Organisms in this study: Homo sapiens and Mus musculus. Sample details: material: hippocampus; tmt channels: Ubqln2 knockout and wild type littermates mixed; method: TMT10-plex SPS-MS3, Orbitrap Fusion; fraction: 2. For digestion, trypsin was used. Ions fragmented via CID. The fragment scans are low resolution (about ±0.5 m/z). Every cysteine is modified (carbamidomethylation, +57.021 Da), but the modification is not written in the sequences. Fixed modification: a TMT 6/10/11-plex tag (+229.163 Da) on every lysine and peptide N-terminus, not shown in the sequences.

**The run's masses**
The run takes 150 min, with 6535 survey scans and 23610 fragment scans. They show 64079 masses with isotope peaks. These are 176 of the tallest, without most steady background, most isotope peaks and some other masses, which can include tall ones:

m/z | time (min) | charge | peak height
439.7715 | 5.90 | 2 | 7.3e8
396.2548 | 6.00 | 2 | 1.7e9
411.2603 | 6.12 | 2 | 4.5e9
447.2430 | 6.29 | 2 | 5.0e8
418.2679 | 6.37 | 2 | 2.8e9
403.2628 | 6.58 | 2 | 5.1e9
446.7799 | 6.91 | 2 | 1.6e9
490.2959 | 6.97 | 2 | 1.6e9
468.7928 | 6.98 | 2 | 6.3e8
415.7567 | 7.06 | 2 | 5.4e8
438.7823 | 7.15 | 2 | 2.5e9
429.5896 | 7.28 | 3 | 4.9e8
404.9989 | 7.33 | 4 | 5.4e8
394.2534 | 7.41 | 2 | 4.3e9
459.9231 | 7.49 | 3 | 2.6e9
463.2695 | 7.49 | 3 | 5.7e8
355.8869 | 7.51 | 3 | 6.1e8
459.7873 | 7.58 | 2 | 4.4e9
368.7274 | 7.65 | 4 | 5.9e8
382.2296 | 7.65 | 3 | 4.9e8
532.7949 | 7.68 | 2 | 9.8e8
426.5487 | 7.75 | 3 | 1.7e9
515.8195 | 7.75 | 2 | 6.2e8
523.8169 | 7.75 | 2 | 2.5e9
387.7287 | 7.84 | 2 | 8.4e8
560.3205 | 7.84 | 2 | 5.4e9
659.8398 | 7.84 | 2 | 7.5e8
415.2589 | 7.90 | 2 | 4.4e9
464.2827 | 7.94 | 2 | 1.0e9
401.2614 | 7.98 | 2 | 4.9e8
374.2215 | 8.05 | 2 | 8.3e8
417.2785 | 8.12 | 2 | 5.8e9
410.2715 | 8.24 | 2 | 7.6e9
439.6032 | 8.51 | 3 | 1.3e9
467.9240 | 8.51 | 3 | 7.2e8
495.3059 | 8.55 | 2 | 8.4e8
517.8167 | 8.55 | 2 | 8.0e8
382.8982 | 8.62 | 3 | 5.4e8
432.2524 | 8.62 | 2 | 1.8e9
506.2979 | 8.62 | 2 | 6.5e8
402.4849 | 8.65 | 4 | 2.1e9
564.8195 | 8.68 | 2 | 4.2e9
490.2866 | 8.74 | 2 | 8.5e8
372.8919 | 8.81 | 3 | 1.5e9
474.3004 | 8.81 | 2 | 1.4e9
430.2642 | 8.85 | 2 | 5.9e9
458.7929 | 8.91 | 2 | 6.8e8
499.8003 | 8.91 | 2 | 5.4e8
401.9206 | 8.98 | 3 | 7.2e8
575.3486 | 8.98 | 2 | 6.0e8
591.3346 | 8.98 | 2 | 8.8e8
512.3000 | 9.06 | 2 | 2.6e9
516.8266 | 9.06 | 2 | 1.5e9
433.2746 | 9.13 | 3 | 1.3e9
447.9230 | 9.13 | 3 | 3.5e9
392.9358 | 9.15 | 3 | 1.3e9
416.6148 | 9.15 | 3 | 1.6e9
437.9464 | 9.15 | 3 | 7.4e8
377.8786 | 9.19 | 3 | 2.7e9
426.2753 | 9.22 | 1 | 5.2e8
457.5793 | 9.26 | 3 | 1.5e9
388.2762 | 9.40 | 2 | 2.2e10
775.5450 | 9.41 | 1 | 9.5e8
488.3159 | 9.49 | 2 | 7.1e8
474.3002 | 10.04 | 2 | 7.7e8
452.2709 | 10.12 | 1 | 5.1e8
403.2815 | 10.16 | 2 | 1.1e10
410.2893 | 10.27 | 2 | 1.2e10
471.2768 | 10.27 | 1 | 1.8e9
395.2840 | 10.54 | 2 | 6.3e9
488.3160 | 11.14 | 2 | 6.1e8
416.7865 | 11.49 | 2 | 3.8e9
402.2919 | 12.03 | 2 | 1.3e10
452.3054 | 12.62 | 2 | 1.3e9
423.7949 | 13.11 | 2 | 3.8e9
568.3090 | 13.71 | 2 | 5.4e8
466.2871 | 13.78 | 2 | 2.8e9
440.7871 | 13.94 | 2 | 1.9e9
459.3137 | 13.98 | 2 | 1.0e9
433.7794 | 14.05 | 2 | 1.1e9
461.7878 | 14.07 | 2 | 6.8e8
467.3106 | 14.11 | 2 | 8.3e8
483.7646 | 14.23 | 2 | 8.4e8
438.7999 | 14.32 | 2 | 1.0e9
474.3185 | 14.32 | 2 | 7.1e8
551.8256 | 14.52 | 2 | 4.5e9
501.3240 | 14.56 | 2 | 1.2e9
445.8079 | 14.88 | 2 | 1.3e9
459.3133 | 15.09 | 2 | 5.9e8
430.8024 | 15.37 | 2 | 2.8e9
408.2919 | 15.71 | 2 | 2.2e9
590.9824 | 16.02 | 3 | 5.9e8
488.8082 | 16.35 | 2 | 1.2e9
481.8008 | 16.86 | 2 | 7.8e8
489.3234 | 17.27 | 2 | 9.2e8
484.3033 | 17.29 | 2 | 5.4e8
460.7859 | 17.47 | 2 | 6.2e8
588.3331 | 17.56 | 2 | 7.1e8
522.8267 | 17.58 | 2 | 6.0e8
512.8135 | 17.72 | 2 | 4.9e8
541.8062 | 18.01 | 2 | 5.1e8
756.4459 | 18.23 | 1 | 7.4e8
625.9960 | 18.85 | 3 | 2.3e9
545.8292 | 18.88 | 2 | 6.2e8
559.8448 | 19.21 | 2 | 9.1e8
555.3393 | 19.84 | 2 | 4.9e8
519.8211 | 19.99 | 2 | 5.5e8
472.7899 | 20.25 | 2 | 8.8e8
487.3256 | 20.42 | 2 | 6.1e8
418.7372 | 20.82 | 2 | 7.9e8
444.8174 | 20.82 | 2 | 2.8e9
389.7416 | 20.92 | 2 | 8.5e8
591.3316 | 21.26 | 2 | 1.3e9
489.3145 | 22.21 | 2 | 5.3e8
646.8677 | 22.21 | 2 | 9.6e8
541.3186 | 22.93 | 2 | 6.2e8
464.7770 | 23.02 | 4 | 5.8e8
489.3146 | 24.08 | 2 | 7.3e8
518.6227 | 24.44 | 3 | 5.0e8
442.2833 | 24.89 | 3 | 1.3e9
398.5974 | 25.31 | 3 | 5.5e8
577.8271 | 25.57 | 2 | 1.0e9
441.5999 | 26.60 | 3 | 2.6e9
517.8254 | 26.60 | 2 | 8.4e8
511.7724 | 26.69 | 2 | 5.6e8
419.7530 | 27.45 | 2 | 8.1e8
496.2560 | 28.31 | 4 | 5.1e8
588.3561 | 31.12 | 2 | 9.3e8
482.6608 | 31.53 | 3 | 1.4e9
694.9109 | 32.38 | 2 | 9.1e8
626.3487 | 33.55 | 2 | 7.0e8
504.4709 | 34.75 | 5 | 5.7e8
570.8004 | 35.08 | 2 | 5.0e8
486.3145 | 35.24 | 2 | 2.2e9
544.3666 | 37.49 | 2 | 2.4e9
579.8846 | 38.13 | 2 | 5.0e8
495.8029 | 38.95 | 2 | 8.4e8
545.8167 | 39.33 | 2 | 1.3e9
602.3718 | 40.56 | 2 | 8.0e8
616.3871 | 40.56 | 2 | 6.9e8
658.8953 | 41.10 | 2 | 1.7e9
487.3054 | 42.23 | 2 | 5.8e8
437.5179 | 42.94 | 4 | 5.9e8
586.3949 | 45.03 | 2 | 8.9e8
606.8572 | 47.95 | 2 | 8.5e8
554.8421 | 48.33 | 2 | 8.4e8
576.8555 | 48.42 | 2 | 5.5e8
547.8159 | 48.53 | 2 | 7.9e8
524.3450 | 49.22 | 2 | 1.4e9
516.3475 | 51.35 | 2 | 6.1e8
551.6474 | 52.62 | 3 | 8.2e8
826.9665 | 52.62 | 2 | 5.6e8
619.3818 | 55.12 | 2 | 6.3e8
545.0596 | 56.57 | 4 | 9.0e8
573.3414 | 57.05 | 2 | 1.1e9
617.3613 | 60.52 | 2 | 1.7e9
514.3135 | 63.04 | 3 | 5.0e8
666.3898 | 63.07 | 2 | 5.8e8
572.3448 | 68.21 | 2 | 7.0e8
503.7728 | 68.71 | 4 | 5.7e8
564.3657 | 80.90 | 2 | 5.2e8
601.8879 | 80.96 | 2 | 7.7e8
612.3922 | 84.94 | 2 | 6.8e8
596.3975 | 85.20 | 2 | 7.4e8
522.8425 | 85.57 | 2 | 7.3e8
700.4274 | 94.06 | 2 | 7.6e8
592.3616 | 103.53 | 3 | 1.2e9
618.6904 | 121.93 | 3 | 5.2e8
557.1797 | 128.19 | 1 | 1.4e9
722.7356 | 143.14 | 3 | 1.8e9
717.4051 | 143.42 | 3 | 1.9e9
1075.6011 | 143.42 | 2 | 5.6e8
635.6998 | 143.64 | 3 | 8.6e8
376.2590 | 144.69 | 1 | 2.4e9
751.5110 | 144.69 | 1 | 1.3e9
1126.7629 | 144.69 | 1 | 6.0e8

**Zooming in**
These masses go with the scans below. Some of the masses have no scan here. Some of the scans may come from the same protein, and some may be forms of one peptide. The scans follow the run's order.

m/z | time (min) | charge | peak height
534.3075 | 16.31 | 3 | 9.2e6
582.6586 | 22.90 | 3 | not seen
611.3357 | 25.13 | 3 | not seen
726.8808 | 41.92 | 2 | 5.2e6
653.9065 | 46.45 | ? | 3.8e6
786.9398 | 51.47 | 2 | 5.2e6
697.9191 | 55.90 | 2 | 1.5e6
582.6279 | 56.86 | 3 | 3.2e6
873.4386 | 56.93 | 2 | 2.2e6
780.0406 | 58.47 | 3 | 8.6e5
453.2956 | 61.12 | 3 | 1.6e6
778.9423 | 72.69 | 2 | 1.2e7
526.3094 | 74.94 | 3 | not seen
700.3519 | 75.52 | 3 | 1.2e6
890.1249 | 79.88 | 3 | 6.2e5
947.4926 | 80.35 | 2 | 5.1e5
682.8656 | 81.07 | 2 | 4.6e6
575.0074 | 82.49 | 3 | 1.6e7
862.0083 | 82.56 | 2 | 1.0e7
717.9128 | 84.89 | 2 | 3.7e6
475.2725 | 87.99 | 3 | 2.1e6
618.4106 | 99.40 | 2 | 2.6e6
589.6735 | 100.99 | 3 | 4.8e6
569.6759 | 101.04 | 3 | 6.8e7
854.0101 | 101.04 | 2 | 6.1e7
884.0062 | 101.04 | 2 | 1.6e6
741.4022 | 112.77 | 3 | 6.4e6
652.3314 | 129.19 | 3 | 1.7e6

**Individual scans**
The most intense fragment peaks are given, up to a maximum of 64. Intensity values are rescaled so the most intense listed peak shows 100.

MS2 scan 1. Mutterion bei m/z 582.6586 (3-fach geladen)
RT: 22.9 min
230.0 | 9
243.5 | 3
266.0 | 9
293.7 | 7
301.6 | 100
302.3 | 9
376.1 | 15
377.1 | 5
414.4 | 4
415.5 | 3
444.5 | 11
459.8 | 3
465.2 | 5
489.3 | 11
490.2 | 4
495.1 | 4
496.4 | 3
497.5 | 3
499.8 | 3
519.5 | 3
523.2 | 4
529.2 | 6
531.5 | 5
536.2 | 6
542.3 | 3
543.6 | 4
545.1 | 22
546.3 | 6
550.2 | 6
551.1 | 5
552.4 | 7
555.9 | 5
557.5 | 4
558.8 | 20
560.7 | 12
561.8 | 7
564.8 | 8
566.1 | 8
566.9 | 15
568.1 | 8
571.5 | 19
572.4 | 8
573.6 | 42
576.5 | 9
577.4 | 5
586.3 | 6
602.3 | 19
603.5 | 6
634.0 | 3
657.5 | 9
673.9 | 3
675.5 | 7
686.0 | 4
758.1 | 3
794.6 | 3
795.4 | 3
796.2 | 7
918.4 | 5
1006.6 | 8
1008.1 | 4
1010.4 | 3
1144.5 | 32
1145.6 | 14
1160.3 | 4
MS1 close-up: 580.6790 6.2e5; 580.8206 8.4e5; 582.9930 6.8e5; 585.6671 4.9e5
Peak annotations:
376.1: y1 +K
489.3: y2 +L
586.3: y3 +P
657.5: y4 +A
918.4: y6 +CT
459.8: y6^2
1144.5: y8 +PE
602.3: b3 +RTD
301.6: b3^2
545.1: b7^2
686.0: b10^2 +APL
377.1: y1+i
490.2: y2+i
603.5: b3+i
1145.6: y8+i
Rank 1: RTDPECTAPLK - moderate; else RTDPECTAPIK - very low
Leucine and isoleucine cannot be told apart here.
From: Cap-specific mRNA (nucleoside-2'-O-)-methyltransferase 1 (Cmtr1, Q9DBC3)

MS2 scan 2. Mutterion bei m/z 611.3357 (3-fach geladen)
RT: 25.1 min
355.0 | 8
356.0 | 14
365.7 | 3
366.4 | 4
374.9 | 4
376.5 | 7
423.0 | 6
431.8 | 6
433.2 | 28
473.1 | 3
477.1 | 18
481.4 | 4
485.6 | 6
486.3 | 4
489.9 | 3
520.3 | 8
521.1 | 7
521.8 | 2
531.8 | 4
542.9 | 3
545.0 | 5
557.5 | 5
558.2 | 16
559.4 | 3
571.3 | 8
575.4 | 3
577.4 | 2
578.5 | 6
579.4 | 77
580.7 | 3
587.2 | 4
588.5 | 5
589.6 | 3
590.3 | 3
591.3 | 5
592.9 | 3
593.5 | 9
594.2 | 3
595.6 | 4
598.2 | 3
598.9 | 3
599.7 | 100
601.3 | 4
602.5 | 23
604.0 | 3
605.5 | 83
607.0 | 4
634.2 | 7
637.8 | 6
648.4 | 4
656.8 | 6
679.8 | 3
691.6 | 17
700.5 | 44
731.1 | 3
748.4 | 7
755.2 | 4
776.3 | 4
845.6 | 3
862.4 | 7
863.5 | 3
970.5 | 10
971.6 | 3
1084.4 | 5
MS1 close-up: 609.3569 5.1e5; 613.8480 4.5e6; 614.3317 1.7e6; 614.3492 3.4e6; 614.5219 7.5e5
Peak annotations:
433.2: y2 +GK
520.3: y3 +S
634.2: y4 +N
748.4: y6 +GG
862.4: y7 +N
431.8: y7^2
531.8: y9^2 +TV
637.8: y11^2 +PD
558.2: b3 +TQV
970.5: b7
1084.4: b8 +N
571.3: b9^2 +G
599.7: b10^2 +G
700.5: b12^2 +NS
691.6: b12-H2O^2 or y5
605.5: precursor-H2O^3
559.4: b3+i
863.5: y7+i
971.6: b7+i
Rank 1: TQVPDTVNGGNSGK - very high
From: Ras-related protein Rab-27B (Rab27b, Q99P58)

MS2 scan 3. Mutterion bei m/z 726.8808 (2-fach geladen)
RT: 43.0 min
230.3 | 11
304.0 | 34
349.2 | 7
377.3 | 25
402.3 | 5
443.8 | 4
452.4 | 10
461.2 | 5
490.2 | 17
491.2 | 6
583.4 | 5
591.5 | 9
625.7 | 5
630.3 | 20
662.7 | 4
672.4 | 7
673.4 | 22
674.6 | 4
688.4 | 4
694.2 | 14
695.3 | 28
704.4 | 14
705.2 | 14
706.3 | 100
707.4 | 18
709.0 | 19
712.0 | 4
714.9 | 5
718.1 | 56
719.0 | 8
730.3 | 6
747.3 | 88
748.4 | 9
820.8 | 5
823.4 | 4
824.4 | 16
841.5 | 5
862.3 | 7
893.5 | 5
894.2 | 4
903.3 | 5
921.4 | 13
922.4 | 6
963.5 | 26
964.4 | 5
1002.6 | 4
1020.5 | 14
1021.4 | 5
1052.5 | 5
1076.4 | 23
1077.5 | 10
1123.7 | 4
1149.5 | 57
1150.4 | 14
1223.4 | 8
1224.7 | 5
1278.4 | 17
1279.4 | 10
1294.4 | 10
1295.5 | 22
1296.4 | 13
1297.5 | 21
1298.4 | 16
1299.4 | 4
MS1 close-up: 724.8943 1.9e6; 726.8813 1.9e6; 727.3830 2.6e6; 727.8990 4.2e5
Peak annotations:
304.0: y2 +ER
747.3: y6
862.3: y7 +D
963.5: y8 +T
1076.4: y9 +I
377.3: b1 +F
490.2: b2 +I
706.3: b4 +TD
921.4: b6 +NT
1020.5: b7 +V
1149.5: b8 +E
1278.4: b9 +E
730.3: y6-NH3
688.4: b4-H2O
903.3: b6-H2O
1002.6: b7-H2O
349.2: a1
718.1: precursor-H2O^2
491.2: b2+i
707.4: b4+i
748.4: y6+i
922.4: b6+i
964.4: y8+i
1021.4: b7+i
1077.5: y9+i
1150.4: b8+i
1279.4: b9+i
Rank 1: FITDNTVEER - very high
From: SWI/SNF-related matrix-associated actin-dependent regulator of chromatin subfamily A member 5 (Smarca5, Q91ZW3)

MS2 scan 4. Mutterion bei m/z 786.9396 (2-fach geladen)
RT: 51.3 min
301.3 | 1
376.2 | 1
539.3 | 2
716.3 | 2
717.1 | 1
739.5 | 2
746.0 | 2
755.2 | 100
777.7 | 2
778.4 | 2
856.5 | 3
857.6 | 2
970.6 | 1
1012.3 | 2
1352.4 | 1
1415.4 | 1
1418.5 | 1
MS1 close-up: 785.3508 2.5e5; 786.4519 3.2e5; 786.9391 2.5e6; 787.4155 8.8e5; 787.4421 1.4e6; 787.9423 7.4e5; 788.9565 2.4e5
Peak annotations:
376.2: y1 +K
539.3: y2 +Y
739.5: y4 +SL
Rank 1: ALM[+15.9949]GSESLYK - high
From: Rap1 GTPase-GDP dissociation stimulator 1 (Rap1gds1, E9Q912)

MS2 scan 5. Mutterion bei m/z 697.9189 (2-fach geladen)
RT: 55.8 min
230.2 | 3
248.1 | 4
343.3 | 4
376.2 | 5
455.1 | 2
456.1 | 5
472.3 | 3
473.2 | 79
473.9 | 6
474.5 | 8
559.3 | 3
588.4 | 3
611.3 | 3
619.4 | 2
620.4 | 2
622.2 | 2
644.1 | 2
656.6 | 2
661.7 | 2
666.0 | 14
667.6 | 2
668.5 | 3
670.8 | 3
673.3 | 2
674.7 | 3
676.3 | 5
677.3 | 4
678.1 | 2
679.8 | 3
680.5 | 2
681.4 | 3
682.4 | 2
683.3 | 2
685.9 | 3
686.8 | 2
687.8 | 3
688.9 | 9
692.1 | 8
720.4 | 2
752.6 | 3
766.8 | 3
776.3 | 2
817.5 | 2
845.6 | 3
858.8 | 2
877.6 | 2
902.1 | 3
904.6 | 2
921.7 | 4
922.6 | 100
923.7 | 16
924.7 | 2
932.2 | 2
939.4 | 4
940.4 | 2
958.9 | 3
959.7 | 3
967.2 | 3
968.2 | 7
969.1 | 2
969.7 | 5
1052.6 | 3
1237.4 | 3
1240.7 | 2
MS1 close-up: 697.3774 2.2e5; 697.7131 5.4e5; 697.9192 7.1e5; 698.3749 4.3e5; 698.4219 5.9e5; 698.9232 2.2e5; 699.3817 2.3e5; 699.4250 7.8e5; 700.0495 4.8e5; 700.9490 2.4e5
Peak annotations:
376.2: y1 +K
473.2: y2 +P
588.4: y3 +D
776.3: y5 +TS
939.4: y6 +Y
1052.6: y7 +I
343.3: b1 +L
619.4: b3 +IY
720.4: b4 +T
922.6: b6 +SD
688.9: precursor-H2O^2
923.7: b6+i
940.4: y6+i
Rank 1: LIYTSDPK - very high
From: Vacuolar protein sorting 13D (Vps13d, B1ART2)

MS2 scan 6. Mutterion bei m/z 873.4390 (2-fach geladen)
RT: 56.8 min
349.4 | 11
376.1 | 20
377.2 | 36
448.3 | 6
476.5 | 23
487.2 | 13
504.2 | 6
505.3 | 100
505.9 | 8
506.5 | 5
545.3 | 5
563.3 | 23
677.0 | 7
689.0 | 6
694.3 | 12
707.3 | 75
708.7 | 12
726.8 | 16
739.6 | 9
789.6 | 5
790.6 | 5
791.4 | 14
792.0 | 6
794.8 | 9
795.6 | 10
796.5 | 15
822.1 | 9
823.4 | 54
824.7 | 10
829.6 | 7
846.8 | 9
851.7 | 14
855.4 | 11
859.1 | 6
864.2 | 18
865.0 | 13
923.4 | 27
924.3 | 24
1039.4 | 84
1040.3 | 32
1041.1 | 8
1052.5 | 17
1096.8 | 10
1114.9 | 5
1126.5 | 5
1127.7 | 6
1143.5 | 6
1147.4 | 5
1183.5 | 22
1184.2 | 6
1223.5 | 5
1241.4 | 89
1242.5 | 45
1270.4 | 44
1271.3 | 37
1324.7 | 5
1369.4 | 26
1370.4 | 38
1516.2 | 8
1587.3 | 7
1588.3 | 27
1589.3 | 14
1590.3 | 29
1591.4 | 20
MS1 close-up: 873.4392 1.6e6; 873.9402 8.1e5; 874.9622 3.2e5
Peak annotations:
376.1: y1 +K
505.3: y2 +E
707.3: y4 +SD
923.4: y6 +TD
1052.5: y7 +E
1183.5: y8 +M
1270.4: y9 +S
377.2: b1 +F
563.3: b3 +VS
694.3: b4 +M
823.4: b5 +E
1039.4: b7 +TD
1126.5: b8 +S
1241.4: b9 +D
1370.4: b10 +E
487.2: y2-H2O
545.3: b3-H2O
1223.5: b9-H2O
448.3: a2
1040.3: b7+i
1242.5: b9+i
1271.3: y9+i
Rank 1: FVSMETDSDEK - very high
From: Brefeldin A-inhibited guanine nucleotide-exchange protein 3 (Arfgef3, Q3UGY8)

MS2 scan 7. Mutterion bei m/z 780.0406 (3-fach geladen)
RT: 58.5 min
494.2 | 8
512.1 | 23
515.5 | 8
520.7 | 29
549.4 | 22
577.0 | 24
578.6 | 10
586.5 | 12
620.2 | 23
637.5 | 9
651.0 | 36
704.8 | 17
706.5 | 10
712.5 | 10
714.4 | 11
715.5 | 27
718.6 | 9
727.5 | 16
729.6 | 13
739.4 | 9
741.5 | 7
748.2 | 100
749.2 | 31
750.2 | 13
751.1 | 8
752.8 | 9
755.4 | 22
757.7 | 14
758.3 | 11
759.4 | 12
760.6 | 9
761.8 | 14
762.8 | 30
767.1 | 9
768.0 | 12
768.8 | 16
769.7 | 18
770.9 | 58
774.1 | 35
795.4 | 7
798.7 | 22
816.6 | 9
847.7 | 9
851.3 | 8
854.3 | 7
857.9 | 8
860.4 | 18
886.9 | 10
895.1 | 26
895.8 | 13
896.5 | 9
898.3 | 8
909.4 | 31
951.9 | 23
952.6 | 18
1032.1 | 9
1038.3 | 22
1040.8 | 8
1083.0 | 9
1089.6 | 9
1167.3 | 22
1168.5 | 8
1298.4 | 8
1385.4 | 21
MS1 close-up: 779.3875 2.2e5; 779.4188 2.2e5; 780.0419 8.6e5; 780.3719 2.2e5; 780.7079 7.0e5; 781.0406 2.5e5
Peak annotations:
620.2: y5
749.2: y6 +E
909.4: y7 +C
1038.3: y8 +E
1167.3: y9 +E
1298.4: y10 +M
1385.4: y11 +S
761.8: y12^2 +H
520.7: b8^2
586.5: b9^2 +M
651.0: b10^2 +E
715.5: b11^2 +E
795.4: b12^2 +C
895.8: b14^2 +EA
951.9: b15^2 +L
1032.1: b16^2 +C
774.1: precursor-H2O^3
750.2: y6+i
1168.5: y9+i
Rank 1: SVVLTSHSMEECEALCTR - very high
From: ATP-binding cassette sub-family A member 7 (Abca7, Q91V24) (or a close relative)

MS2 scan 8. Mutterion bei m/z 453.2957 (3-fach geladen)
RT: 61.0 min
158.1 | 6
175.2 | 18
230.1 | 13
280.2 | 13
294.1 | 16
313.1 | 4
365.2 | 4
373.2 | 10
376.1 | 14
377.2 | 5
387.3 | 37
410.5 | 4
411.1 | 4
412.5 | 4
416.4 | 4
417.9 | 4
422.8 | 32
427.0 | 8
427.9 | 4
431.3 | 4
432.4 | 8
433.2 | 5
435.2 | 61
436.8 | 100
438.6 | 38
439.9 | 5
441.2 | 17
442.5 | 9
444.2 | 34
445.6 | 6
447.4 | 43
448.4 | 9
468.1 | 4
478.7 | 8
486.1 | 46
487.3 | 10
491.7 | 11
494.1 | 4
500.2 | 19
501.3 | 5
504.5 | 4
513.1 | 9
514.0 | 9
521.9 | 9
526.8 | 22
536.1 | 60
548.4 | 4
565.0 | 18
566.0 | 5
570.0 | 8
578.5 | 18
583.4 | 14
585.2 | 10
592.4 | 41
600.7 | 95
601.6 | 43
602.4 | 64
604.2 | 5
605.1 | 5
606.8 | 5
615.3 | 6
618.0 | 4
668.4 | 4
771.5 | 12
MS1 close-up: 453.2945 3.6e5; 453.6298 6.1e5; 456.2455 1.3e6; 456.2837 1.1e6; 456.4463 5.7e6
Peak annotations:
175.2: y1 +R
585.2: y5
771.5: y6 +W
387.3: b2^2 +KW
436.8: b3^2 +V
536.1: b5^2 +PT
592.4: b6^2 +L
158.1: y1-NH3
583.4: b6-H2O^2
447.4: precursor-H2O^3
Rank 1: KWVPTLR - high
From: SWI/SNF-related matrix-associated actin-dependent regulator of chromatin subfamily A member 5 (Smarca5, Q91ZW3)

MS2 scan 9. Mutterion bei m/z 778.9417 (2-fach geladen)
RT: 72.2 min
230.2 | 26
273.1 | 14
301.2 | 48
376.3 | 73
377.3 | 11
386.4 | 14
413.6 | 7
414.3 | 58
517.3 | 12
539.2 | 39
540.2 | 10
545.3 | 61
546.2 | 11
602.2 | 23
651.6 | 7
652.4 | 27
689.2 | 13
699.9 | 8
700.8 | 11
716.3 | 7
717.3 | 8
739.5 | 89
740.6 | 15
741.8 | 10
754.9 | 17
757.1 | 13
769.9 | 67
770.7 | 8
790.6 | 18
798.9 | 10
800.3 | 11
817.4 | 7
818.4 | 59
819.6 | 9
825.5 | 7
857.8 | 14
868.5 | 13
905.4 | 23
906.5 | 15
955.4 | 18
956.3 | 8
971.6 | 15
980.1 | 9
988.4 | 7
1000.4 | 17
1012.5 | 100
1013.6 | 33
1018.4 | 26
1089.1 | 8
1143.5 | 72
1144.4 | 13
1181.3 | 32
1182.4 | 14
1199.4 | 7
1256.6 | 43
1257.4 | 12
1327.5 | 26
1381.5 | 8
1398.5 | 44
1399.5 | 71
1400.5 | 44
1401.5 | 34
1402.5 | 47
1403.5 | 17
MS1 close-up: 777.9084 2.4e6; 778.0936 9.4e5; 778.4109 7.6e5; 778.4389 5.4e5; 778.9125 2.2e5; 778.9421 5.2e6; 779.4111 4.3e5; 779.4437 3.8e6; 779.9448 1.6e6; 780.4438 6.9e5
Compared with scan 4, this peptide measures about 16.00 Da lighter. The peaks in common include scan 4's y1, y2 and y4.
Peak annotations:
376.3: y1 +K
539.2: y2 +Y
652.4: y3 +L
739.5: y4 +S
868.5: y5 +E
955.4: y6 +S
1012.5: y7 +G
1143.5: y8 +M
1256.6: y9 +L
301.2: b1 +A
414.3: b2 +L
545.3: b3 +M
602.2: b4 +G
689.2: b5 +S
818.4: b6 +E
905.4: b7 +S
1018.4: b8 +L
800.3: b6-H2O
1000.4: b8-H2O
273.1: a1
386.4: a2
517.3: a3
769.9: precursor-H2O^2
377.3: y1+i
540.2: y2+i
546.2: b3+i
740.6: y4+i
906.5: b7+i
956.3: y6+i
1013.6: y7+i
1144.4: y8+i
1257.4: y9+i
Rank 1: ALMGSESLYK - very high
From: Rap1 GTPase-GDP dissociation stimulator 1 (Rap1gds1, E9Q912)

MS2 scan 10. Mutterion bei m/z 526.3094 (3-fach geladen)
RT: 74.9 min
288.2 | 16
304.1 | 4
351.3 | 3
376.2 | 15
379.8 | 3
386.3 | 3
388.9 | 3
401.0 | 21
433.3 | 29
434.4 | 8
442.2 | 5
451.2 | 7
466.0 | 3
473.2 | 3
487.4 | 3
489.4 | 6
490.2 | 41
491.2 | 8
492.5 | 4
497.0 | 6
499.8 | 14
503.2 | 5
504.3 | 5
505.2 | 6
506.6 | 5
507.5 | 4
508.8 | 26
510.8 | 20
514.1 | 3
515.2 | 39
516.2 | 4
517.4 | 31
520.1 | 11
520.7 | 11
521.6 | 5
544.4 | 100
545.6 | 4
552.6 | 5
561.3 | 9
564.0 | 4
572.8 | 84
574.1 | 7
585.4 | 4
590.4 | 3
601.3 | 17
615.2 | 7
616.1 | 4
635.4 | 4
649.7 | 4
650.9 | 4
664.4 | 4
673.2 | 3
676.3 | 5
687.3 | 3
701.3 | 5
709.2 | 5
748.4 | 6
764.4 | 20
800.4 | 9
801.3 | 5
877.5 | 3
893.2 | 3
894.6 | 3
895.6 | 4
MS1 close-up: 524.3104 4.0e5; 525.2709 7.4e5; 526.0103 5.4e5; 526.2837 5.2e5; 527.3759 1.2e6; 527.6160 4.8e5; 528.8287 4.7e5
Peak annotations:
376.2: y1 +K
433.3: y2 +G
490.2: y3 +G
561.3: y4 +A
676.3: y5 +D
504.3: y8^2 +MVT
800.4: b5
401.0: b5^2
508.8: b7^2 +TD
544.4: b8^2 +A
572.8: b9^2 +G
601.3: b10^2 +G
499.8: b7-H2O^2
434.4: y2+i
491.2: y3+i
801.3: b5+i
Rank 1: LQVMVTDAGGK - very high
From: Tln2 protein (Tln2, Q68FD6)

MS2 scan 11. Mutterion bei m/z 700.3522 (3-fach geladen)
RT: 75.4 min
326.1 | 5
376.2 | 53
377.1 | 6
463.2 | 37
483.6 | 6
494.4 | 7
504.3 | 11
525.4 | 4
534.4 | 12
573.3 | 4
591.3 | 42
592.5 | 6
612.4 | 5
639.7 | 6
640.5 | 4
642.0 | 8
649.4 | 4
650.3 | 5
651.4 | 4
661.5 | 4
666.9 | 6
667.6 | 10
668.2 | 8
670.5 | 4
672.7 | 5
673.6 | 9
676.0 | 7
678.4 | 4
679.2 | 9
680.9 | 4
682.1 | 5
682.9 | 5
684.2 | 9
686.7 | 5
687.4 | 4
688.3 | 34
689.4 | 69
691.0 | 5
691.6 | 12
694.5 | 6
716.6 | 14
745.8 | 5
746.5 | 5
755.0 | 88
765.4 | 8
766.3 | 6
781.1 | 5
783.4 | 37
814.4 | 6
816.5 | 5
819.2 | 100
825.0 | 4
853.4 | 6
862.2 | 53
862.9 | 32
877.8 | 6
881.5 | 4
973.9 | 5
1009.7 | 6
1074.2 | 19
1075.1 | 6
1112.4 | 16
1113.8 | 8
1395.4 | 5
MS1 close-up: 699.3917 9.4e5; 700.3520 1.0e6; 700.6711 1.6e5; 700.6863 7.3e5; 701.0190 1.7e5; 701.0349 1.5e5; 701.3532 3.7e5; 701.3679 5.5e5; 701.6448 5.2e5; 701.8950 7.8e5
Peak annotations:
376.2: y1 +K
463.2: y2 +S
534.4: y3 +A
591.3: y4 +G
494.4: y8^2
650.3: b4
1112.4: b8
755.0: b12^2
783.4: b13^2 +G
819.2: b14^2 +A
862.2: b15^2 +S
573.3: y4-H2O
687.4: y5-NH3
716.6: y12-H2O^2
639.7: b10-H2O^2
689.4: b11-H2O^2
745.8: b12-H2O^2
853.4: b15-H2O^2
377.1: y1+i
Rank 1: MSDSMDTDPSVLGASK - very high
From: Ras-related protein Rab-3B (Rab3b, Q9CZT8)

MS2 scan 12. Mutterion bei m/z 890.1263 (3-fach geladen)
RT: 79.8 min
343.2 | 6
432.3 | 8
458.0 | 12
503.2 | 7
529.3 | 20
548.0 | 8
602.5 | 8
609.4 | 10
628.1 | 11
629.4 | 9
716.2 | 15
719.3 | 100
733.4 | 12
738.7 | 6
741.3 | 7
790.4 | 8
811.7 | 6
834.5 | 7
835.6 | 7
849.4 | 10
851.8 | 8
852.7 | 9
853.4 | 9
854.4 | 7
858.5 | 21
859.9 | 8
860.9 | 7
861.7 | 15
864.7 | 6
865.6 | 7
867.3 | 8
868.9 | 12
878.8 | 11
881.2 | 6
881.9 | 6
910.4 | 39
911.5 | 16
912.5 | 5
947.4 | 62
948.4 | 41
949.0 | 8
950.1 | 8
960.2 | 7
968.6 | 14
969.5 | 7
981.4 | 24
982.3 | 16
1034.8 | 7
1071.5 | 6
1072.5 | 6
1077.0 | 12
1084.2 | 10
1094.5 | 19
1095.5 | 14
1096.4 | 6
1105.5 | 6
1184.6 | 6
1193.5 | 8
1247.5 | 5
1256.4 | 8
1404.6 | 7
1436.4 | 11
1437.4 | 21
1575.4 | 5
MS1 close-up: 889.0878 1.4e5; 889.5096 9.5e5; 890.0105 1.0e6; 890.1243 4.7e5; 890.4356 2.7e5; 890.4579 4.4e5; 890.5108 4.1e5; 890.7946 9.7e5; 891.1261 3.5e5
Peak annotations:
503.2: y4
716.2: y6 +NV
853.4: y7 +H
910.4: y8 +G
981.4: y9 +A
1094.5: y10 +L
1193.5: y11 +V
861.7: y17^2
968.6: y19^2 +TL
1105.5: y22^2 +TGD
733.4: b5
834.5: b6 +T
947.4: b7 +L
1404.6: b12
835.6: b15-H2O^2
911.5: y8+i
948.4: b7+i
982.3: y9+i
1095.5: y10+i
Rank 1: MVTGDTLPSSGEAVLAGHNVAQER - very high
From: ATP-binding cassette sub-family A member 7 (Abca7, Q91V24)

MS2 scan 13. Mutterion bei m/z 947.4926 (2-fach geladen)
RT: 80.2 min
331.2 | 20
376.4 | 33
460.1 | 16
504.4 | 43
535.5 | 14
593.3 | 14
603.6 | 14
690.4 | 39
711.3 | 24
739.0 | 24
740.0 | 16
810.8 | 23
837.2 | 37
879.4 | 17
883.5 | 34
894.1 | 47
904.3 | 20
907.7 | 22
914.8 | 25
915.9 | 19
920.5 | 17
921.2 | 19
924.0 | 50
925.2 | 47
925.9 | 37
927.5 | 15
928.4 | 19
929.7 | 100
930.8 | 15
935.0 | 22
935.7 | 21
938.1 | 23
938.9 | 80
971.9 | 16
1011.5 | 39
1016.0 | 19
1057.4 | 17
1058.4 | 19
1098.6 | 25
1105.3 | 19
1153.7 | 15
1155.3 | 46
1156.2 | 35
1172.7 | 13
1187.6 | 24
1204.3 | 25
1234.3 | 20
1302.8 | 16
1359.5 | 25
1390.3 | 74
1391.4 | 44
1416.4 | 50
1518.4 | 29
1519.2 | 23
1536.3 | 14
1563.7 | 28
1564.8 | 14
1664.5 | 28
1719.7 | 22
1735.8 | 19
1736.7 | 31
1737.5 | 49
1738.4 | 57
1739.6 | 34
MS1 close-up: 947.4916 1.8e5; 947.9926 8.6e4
Peak annotations:
690.4: y4
837.2: y5 +F
924.0: y6 +S
1011.5: y7 +S
1155.3: y9 +GS
1359.5: y11 +GF
1416.4: y12 +G
1563.7: y13 +F
739.0: b5
1057.4: b9
1204.3: b10 +F
1390.3: b12 +GE
1518.4: b13 +Q
460.1: b2-H2O
711.3: a5
938.1: precursor-H2O^2
1156.2: y9+i
1391.4: b12+i
1519.2: b13+i
1564.8: y13+i
Rank 1: TFGGFGSSSFGEQK - very high
From: Nuclear pore complex protein Nup214 (Nup214, Q80U93)

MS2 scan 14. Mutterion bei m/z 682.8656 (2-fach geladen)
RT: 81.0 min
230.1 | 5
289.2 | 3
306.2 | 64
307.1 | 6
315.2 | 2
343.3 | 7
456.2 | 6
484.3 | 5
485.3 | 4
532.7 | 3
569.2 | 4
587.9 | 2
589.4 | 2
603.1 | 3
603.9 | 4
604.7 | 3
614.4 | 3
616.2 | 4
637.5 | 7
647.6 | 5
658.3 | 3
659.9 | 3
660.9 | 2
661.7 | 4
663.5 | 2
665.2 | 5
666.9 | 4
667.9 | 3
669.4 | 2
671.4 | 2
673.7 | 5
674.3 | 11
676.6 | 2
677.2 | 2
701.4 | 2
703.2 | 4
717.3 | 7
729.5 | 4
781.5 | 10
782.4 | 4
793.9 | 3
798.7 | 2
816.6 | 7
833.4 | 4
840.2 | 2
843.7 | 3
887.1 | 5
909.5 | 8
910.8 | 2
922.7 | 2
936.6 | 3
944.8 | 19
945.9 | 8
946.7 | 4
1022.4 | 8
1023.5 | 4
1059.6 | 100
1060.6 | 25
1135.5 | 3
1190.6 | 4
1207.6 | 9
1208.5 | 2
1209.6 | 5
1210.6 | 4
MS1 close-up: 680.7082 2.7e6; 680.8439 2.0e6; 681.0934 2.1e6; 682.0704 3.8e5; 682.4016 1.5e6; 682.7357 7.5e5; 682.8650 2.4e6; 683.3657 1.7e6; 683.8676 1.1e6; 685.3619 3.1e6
Peak annotations:
306.2: y2 +MR
909.5: y7
1022.4: y8 +L
343.3: b1 +I
456.2: b2 +L
816.6: b5 +CSI
944.8: b6 +Q
1059.6: b7 +D
1190.6: b8 +M
289.2: y2-NH3
798.7: b5-H2O
315.2: a1
945.9: b6+i
1023.5: y8+i
1060.6: b7+i
Rank 1: ILCSIQDMR - very high
From: Ephrin type-B receptor 3 (Ephb3, P54754)

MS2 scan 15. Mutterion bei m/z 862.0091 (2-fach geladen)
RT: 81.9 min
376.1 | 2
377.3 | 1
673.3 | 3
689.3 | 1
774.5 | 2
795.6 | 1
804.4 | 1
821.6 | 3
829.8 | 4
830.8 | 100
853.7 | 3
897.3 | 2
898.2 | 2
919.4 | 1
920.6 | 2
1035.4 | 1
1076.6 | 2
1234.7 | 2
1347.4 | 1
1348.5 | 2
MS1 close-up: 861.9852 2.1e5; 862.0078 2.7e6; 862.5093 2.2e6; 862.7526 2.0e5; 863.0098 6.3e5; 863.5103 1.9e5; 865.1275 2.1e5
Peak annotations:
376.1: y1 +K
689.3: y4 +TVL
804.4: b6
853.7: precursor-NH3^2
Rank 1: M[+15.9949]LSAGVTETVLK - high
From: Rap1 GTPase-GDP dissociation stimulator 1 (Rap1gds1, E9Q912)

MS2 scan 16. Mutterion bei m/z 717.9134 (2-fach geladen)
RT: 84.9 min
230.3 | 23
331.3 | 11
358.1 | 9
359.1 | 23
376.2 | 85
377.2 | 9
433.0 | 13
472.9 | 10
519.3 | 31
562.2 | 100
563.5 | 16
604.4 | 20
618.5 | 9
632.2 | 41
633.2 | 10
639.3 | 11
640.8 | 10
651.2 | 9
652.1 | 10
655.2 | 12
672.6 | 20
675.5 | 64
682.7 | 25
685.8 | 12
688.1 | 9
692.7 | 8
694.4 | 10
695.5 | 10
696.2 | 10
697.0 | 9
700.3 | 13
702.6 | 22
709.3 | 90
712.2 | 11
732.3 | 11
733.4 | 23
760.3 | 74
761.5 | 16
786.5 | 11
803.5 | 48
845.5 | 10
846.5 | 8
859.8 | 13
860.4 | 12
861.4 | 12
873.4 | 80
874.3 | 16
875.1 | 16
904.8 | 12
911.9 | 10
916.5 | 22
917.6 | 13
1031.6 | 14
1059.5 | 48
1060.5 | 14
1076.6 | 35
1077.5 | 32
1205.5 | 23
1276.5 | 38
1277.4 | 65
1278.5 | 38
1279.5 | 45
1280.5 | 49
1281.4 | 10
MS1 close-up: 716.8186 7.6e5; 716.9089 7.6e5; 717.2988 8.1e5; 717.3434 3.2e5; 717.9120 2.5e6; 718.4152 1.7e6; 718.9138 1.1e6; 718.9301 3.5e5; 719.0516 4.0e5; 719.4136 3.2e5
Peak annotations:
376.2: y1 +K
562.2: y2 +W
675.5: y3 +L
803.5: y4 +Q
916.5: y5 +L
1076.6: y6 +C
359.1: b1 +E
519.3: b2 +C
632.2: b3 +L
760.3: b4 +Q
873.4: b5 +L
1059.5: b6 +W
786.5: y4-NH3
331.3: a1
604.4: a3
709.3: precursor-H2O^2
377.2: y1+i
633.2: b3+i
761.5: b4+i
874.3: b5+i
917.6: y5+i
1060.5: b6+i
Rank 1: ECLQLWK - very high
From: Cap-specific mRNA (nucleoside-2'-O-)-methyltransferase 1 (Cmtr1, Q9DBC3)

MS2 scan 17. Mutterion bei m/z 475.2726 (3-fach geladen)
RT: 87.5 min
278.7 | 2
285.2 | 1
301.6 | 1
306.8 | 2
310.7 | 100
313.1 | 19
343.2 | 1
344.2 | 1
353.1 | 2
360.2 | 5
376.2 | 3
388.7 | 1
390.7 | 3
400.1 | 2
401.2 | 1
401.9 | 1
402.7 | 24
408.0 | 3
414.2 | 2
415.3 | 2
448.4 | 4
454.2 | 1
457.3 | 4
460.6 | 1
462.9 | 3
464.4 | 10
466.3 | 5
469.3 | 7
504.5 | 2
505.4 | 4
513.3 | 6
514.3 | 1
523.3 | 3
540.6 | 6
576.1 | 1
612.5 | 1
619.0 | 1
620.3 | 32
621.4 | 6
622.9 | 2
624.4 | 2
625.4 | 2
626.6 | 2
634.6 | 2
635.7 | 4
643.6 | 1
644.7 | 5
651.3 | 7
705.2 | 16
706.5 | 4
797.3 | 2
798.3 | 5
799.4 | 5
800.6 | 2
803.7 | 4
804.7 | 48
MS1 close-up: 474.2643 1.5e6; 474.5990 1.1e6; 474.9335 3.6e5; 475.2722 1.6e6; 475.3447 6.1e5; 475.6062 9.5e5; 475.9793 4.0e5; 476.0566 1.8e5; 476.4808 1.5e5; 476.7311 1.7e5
Peak annotations: none
Rank 1: no reliable match

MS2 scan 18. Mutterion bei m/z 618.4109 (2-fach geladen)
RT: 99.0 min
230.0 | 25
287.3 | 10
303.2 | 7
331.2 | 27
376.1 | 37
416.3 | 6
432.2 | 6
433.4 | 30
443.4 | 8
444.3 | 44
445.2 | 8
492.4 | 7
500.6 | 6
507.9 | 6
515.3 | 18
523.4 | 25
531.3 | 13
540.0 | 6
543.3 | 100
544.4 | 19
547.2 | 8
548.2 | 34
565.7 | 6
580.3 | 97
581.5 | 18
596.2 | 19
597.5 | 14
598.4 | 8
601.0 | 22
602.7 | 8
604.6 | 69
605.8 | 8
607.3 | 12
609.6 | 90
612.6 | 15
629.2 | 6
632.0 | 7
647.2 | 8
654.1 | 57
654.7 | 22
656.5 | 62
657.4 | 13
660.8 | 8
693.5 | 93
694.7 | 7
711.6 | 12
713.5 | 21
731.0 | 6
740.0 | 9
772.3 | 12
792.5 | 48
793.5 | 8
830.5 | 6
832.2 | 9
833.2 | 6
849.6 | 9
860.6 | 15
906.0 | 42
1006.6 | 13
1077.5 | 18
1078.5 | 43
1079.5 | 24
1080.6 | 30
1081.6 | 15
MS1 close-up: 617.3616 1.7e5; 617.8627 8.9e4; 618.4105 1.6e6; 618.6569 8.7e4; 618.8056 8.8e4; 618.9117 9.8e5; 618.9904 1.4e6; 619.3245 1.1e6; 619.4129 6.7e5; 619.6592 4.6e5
Peak annotations:
376.1: y1 +K
523.4: y2 +F
580.3: y3 +G
693.5: y4 +L
792.5: y5 +V
331.2: b1 +T
444.3: b2 +L
543.3: b3 +V
656.5: b4 +L
713.5: b5 +G
860.6: b6 +F
303.2: a1
416.3: a2
515.3: a3
609.6: precursor-H2O^2
445.2: b2+i
544.4: b3+i
657.4: b4+i
694.7: y4+i
793.5: y5+i
Rank 1: TLVLGFK - very high
From: Solute carrier family 12 member 2 (Slc12a2, P55012)

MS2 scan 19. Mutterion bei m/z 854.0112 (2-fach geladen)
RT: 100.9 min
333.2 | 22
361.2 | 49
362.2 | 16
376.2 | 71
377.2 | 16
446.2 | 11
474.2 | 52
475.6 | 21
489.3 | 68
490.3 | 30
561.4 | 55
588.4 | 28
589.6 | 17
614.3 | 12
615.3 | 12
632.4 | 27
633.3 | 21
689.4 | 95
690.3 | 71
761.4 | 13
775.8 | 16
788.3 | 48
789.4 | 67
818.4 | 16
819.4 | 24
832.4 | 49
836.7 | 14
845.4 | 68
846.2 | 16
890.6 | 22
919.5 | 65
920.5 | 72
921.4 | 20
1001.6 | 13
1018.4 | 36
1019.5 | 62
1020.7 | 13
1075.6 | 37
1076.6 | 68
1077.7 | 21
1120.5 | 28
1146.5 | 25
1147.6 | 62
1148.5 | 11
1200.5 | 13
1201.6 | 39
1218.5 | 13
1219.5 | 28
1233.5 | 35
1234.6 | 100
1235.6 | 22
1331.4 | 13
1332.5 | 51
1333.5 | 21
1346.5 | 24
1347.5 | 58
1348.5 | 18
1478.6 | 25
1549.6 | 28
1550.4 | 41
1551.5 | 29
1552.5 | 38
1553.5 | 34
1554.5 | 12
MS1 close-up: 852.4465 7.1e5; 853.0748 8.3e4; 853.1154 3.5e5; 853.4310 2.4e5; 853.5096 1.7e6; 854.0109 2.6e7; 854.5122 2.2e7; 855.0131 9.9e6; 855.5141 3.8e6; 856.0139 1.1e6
Against scan 15, the neutral mass is about 16.00 Da lighter. Recurring here: scan 15's y1 and y4. Shifted by that mass: that scan's b6 to 788.3.
Peak annotations:
376.2: y1 +K
489.3: y2 +L
588.4: y3 +V
689.4: y4 +T
818.4: y5 +E
919.5: y6 +T
1075.6: y8 +GV
1146.5: y9 +A
1233.5: y10 +S
361.2: b1 +M
474.2: b2 +L
561.4: b3 +S
632.4: b4 +A
788.3: b6 +GV
1218.5: b10
1001.6: y7-NH3
614.3: b4-H2O
615.3: b4-NH3
1200.5: b10-H2O
333.2: a1
446.2: a2
1018.4: b8 or y7
362.2: b1+i
377.2: y1+i
490.3: y2+i
Rank 1: MLSAGVTETVLK - very high
From: Rap1 GTPase-GDP dissociation stimulator 1 (Rap1gds1, E9Q912)

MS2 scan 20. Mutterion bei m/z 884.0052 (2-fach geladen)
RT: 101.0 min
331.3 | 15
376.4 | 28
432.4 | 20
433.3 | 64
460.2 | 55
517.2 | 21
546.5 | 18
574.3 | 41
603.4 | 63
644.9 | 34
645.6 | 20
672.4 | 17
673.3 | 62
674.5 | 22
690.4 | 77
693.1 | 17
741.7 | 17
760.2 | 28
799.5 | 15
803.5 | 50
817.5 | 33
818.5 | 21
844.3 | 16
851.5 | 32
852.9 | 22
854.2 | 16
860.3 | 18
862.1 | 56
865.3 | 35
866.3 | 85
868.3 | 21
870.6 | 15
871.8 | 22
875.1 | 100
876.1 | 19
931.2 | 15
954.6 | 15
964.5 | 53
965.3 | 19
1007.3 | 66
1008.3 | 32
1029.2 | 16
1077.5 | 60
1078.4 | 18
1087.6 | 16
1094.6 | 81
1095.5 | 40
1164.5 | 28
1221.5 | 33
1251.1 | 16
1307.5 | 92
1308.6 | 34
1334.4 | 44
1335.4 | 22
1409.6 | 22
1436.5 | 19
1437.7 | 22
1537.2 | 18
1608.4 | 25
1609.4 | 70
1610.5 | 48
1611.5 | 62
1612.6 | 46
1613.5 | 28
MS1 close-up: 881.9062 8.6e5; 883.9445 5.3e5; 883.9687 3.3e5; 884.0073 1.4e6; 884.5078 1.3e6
Peak annotations:
376.4: y1 +K
433.3: y2 +G
603.4: y4 +GL
690.4: y5 +S
803.5: y6 +I
1094.6: y9 +SGF
331.3: b1 +T
460.2: b2 +E
517.2: b3 +G
574.3: b4 +G
673.3: b5 +V
760.2: b6 +S
817.5: b7 +G
964.5: b8 +F
1077.5: b9 +I
1164.5: b10 +S
1221.5: b11 +G
672.4: y5-H2O
432.4: a2
875.1: precursor-H2O^2
818.5: b7+i
965.3: b8+i
1078.4: b9+i
1095.5: y9+i
Rank 1: TEGGVSGFISGLGK - very high
From: Vacuolar protein sorting 13D (Vps13d, B1ART2)

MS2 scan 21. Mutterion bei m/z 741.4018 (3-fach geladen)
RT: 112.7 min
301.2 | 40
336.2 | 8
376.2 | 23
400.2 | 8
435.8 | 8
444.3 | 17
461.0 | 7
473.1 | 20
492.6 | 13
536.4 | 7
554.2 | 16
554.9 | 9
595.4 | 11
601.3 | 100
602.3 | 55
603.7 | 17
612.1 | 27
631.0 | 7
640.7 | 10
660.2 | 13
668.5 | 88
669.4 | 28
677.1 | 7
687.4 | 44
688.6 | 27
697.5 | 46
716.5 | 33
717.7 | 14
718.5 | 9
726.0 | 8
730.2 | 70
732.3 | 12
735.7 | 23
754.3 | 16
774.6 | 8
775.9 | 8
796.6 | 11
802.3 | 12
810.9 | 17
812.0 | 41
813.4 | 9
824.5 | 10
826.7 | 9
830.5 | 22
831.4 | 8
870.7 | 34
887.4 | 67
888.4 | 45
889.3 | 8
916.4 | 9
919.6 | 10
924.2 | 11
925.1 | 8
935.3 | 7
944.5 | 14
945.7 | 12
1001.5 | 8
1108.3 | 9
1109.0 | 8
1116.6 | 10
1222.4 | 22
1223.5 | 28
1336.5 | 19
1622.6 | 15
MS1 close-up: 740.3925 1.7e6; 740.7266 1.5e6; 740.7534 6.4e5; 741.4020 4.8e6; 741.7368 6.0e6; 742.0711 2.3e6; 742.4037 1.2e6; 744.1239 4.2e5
Peak annotations:
376.2: y1 +K
601.3: y3 +PQ
716.5: y4 +D
830.5: y5 +N
301.2: b1 +A
461.0: b2 +C
687.4: b4 +LI
774.6: b5 +S
944.5: b7 +LG
554.2: b8^2 +Y
1222.4: b9 +D
612.1: b9^2
754.3: b12^2 +IGN
924.2: b15^2 +DPQ
813.4: y5-NH3
631.0: y9-H2O^2
802.3: b13-H2O^2
916.4: a7
444.3: y6^2 or b6^2
668.5: b10^2 or y10^2
887.4: y6 or b6
735.7: precursor-H2O^3
831.4: y5+i
Rank 1: ACLISLGYDIGNDPQK - very high
From: Isoform 3 of Alpha-actinin-1 (ACTN1, P12814-3, Homo sapiens)

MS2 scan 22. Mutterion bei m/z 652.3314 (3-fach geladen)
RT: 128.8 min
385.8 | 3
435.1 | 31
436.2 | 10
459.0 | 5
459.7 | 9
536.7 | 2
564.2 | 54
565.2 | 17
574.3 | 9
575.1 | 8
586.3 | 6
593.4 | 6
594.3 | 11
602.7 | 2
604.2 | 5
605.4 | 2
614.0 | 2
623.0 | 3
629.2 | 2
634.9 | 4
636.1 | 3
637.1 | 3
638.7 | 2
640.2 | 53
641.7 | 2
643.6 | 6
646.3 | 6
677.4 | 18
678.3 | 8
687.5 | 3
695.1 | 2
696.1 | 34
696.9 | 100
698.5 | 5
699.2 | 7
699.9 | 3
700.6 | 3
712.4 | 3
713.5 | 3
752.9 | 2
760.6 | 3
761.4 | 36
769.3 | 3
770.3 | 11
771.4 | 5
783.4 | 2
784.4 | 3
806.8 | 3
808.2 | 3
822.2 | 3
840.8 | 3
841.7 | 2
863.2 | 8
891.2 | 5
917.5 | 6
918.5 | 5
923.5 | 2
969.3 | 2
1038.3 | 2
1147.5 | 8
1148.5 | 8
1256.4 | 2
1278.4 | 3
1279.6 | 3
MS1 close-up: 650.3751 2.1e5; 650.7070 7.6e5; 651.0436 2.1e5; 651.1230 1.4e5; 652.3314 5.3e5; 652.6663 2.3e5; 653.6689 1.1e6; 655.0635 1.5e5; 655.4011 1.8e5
Peak annotations:
435.1: y3 +PYR
564.2: y4 +E
677.4: y5 +I
808.2: y6 +M
923.5: y7 +D
1038.3: y8 +D
593.4: y9^2 +F
1256.4: y10 +A
586.3: b3 +ENI
699.2: b4 +I
770.3: b5 +A
917.5: b6 +F
459.7: b6^2
1147.5: b8 +DD
574.3: b8^2
1278.4: b9 +M
640.2: b9^2
696.1: b10^2 +I
436.2: y3+i
565.2: y4+i
678.3: y5+i
771.4: b5+i
Rank 1: ENIIAFDDMIEPYR - very high
From: Solute carrier family 12 member 2 (Slc12a2, P55012)

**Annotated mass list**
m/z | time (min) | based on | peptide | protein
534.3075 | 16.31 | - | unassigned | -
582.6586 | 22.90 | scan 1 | RTDPECTAPLK (I or L uncertain) | Cmtr1
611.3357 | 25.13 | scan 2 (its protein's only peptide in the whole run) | TQVPDTVNGGNSGK | Rab27b (rests on one peptide)
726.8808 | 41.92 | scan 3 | FITDNTVEER | Smarca5
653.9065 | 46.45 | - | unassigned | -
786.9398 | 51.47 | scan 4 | ALM[+15.9949]GSESLYK | Rap1gds1
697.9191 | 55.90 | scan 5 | LIYTSDPK | Vps13d
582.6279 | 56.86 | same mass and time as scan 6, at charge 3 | FVSMETDSDEK | Arfgef3
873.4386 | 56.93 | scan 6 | FVSMETDSDEK | Arfgef3
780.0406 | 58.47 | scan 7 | SVVLTSHSMEECEALCTR | Abca7 (or a close relative)
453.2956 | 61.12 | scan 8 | KWVPTLR | Smarca5
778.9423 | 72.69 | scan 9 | ALMGSESLYK | Rap1gds1
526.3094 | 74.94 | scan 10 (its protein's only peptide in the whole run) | LQVMVTDAGGK | Tln2 (rests on one peptide)
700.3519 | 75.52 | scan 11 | MSDSMDTDPSVLGASK | Rab3b
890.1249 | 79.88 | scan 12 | MVTGDTLPSSGEAVLAGHNVAQER | Abca7
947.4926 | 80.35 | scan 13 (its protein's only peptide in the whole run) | TFGGFGSSSFGEQK | Nup214 (rests on one peptide)
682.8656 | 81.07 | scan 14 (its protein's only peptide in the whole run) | ILCSIQDMR | Ephb3 (rests on one peptide)
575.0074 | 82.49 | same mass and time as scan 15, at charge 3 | M[+15.9949]LSAGVTETVLK | Rap1gds1
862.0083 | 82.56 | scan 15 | M[+15.9949]LSAGVTETVLK | Rap1gds1
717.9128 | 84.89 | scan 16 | ECLQLWK | Cmtr1
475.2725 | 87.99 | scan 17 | unassigned | -
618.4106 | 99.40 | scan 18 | TLVLGFK | Slc12a2
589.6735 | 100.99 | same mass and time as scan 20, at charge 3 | TEGGVSGFISGLGK | Vps13d
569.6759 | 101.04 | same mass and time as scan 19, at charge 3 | MLSAGVTETVLK | Rap1gds1
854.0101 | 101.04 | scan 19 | MLSAGVTETVLK | Rap1gds1
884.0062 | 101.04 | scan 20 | TEGGVSGFISGLGK | Vps13d
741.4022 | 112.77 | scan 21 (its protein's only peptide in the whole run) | ACLISLGYDIGNDPQK | ACTN1 (rests on one peptide)
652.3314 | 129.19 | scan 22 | ENIIAFDDMIEPYR | Slc12a2

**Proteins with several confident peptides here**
- Scans 1 and 16: 2 peptides of Cap-specific mRNA (nucleoside-2'-O-)-methyltransferase 1 (Cmtr1, Q9DBC3). These scans cover residues 4-14 and 533-539 of its 837 residues.
- Scans 3 and 8: 2 peptides of SWI/SNF-related matrix-associated actin-dependent regulator of chromatin subfamily A member 5 (Smarca5, Q91ZW3). These scans cover residues 249-255 and 606-615 of its 1051 residues.
- Scans 4, 9, 15 and 19: 2 peptides of Rap1 GTPase-GDP dissociation stimulator 1 (Rap1gds1, E9Q912). These scans cover residues 398-409 and 561-570 of its 607 residues.
- Scans 5 and 20: 2 peptides of Vacuolar protein sorting 13D (Vps13d, B1ART2). These scans cover residues 863-870 and 4176-4189 of its 4390 residues.
- Scans 7 and 12: 2 peptides of ATP-binding cassette sub-family A member 7 (Abca7, Q91V24). These scans cover residues 1853-1876 and 1991-2008 of its 2159 residues. 1 of the peptides could also come from a close relative.
- Scans 18 and 22: 2 peptides of Solute carrier family 12 member 2 (Slc12a2, P55012). These scans cover residues 876-882 and 1092-1105 of its 1205 residues.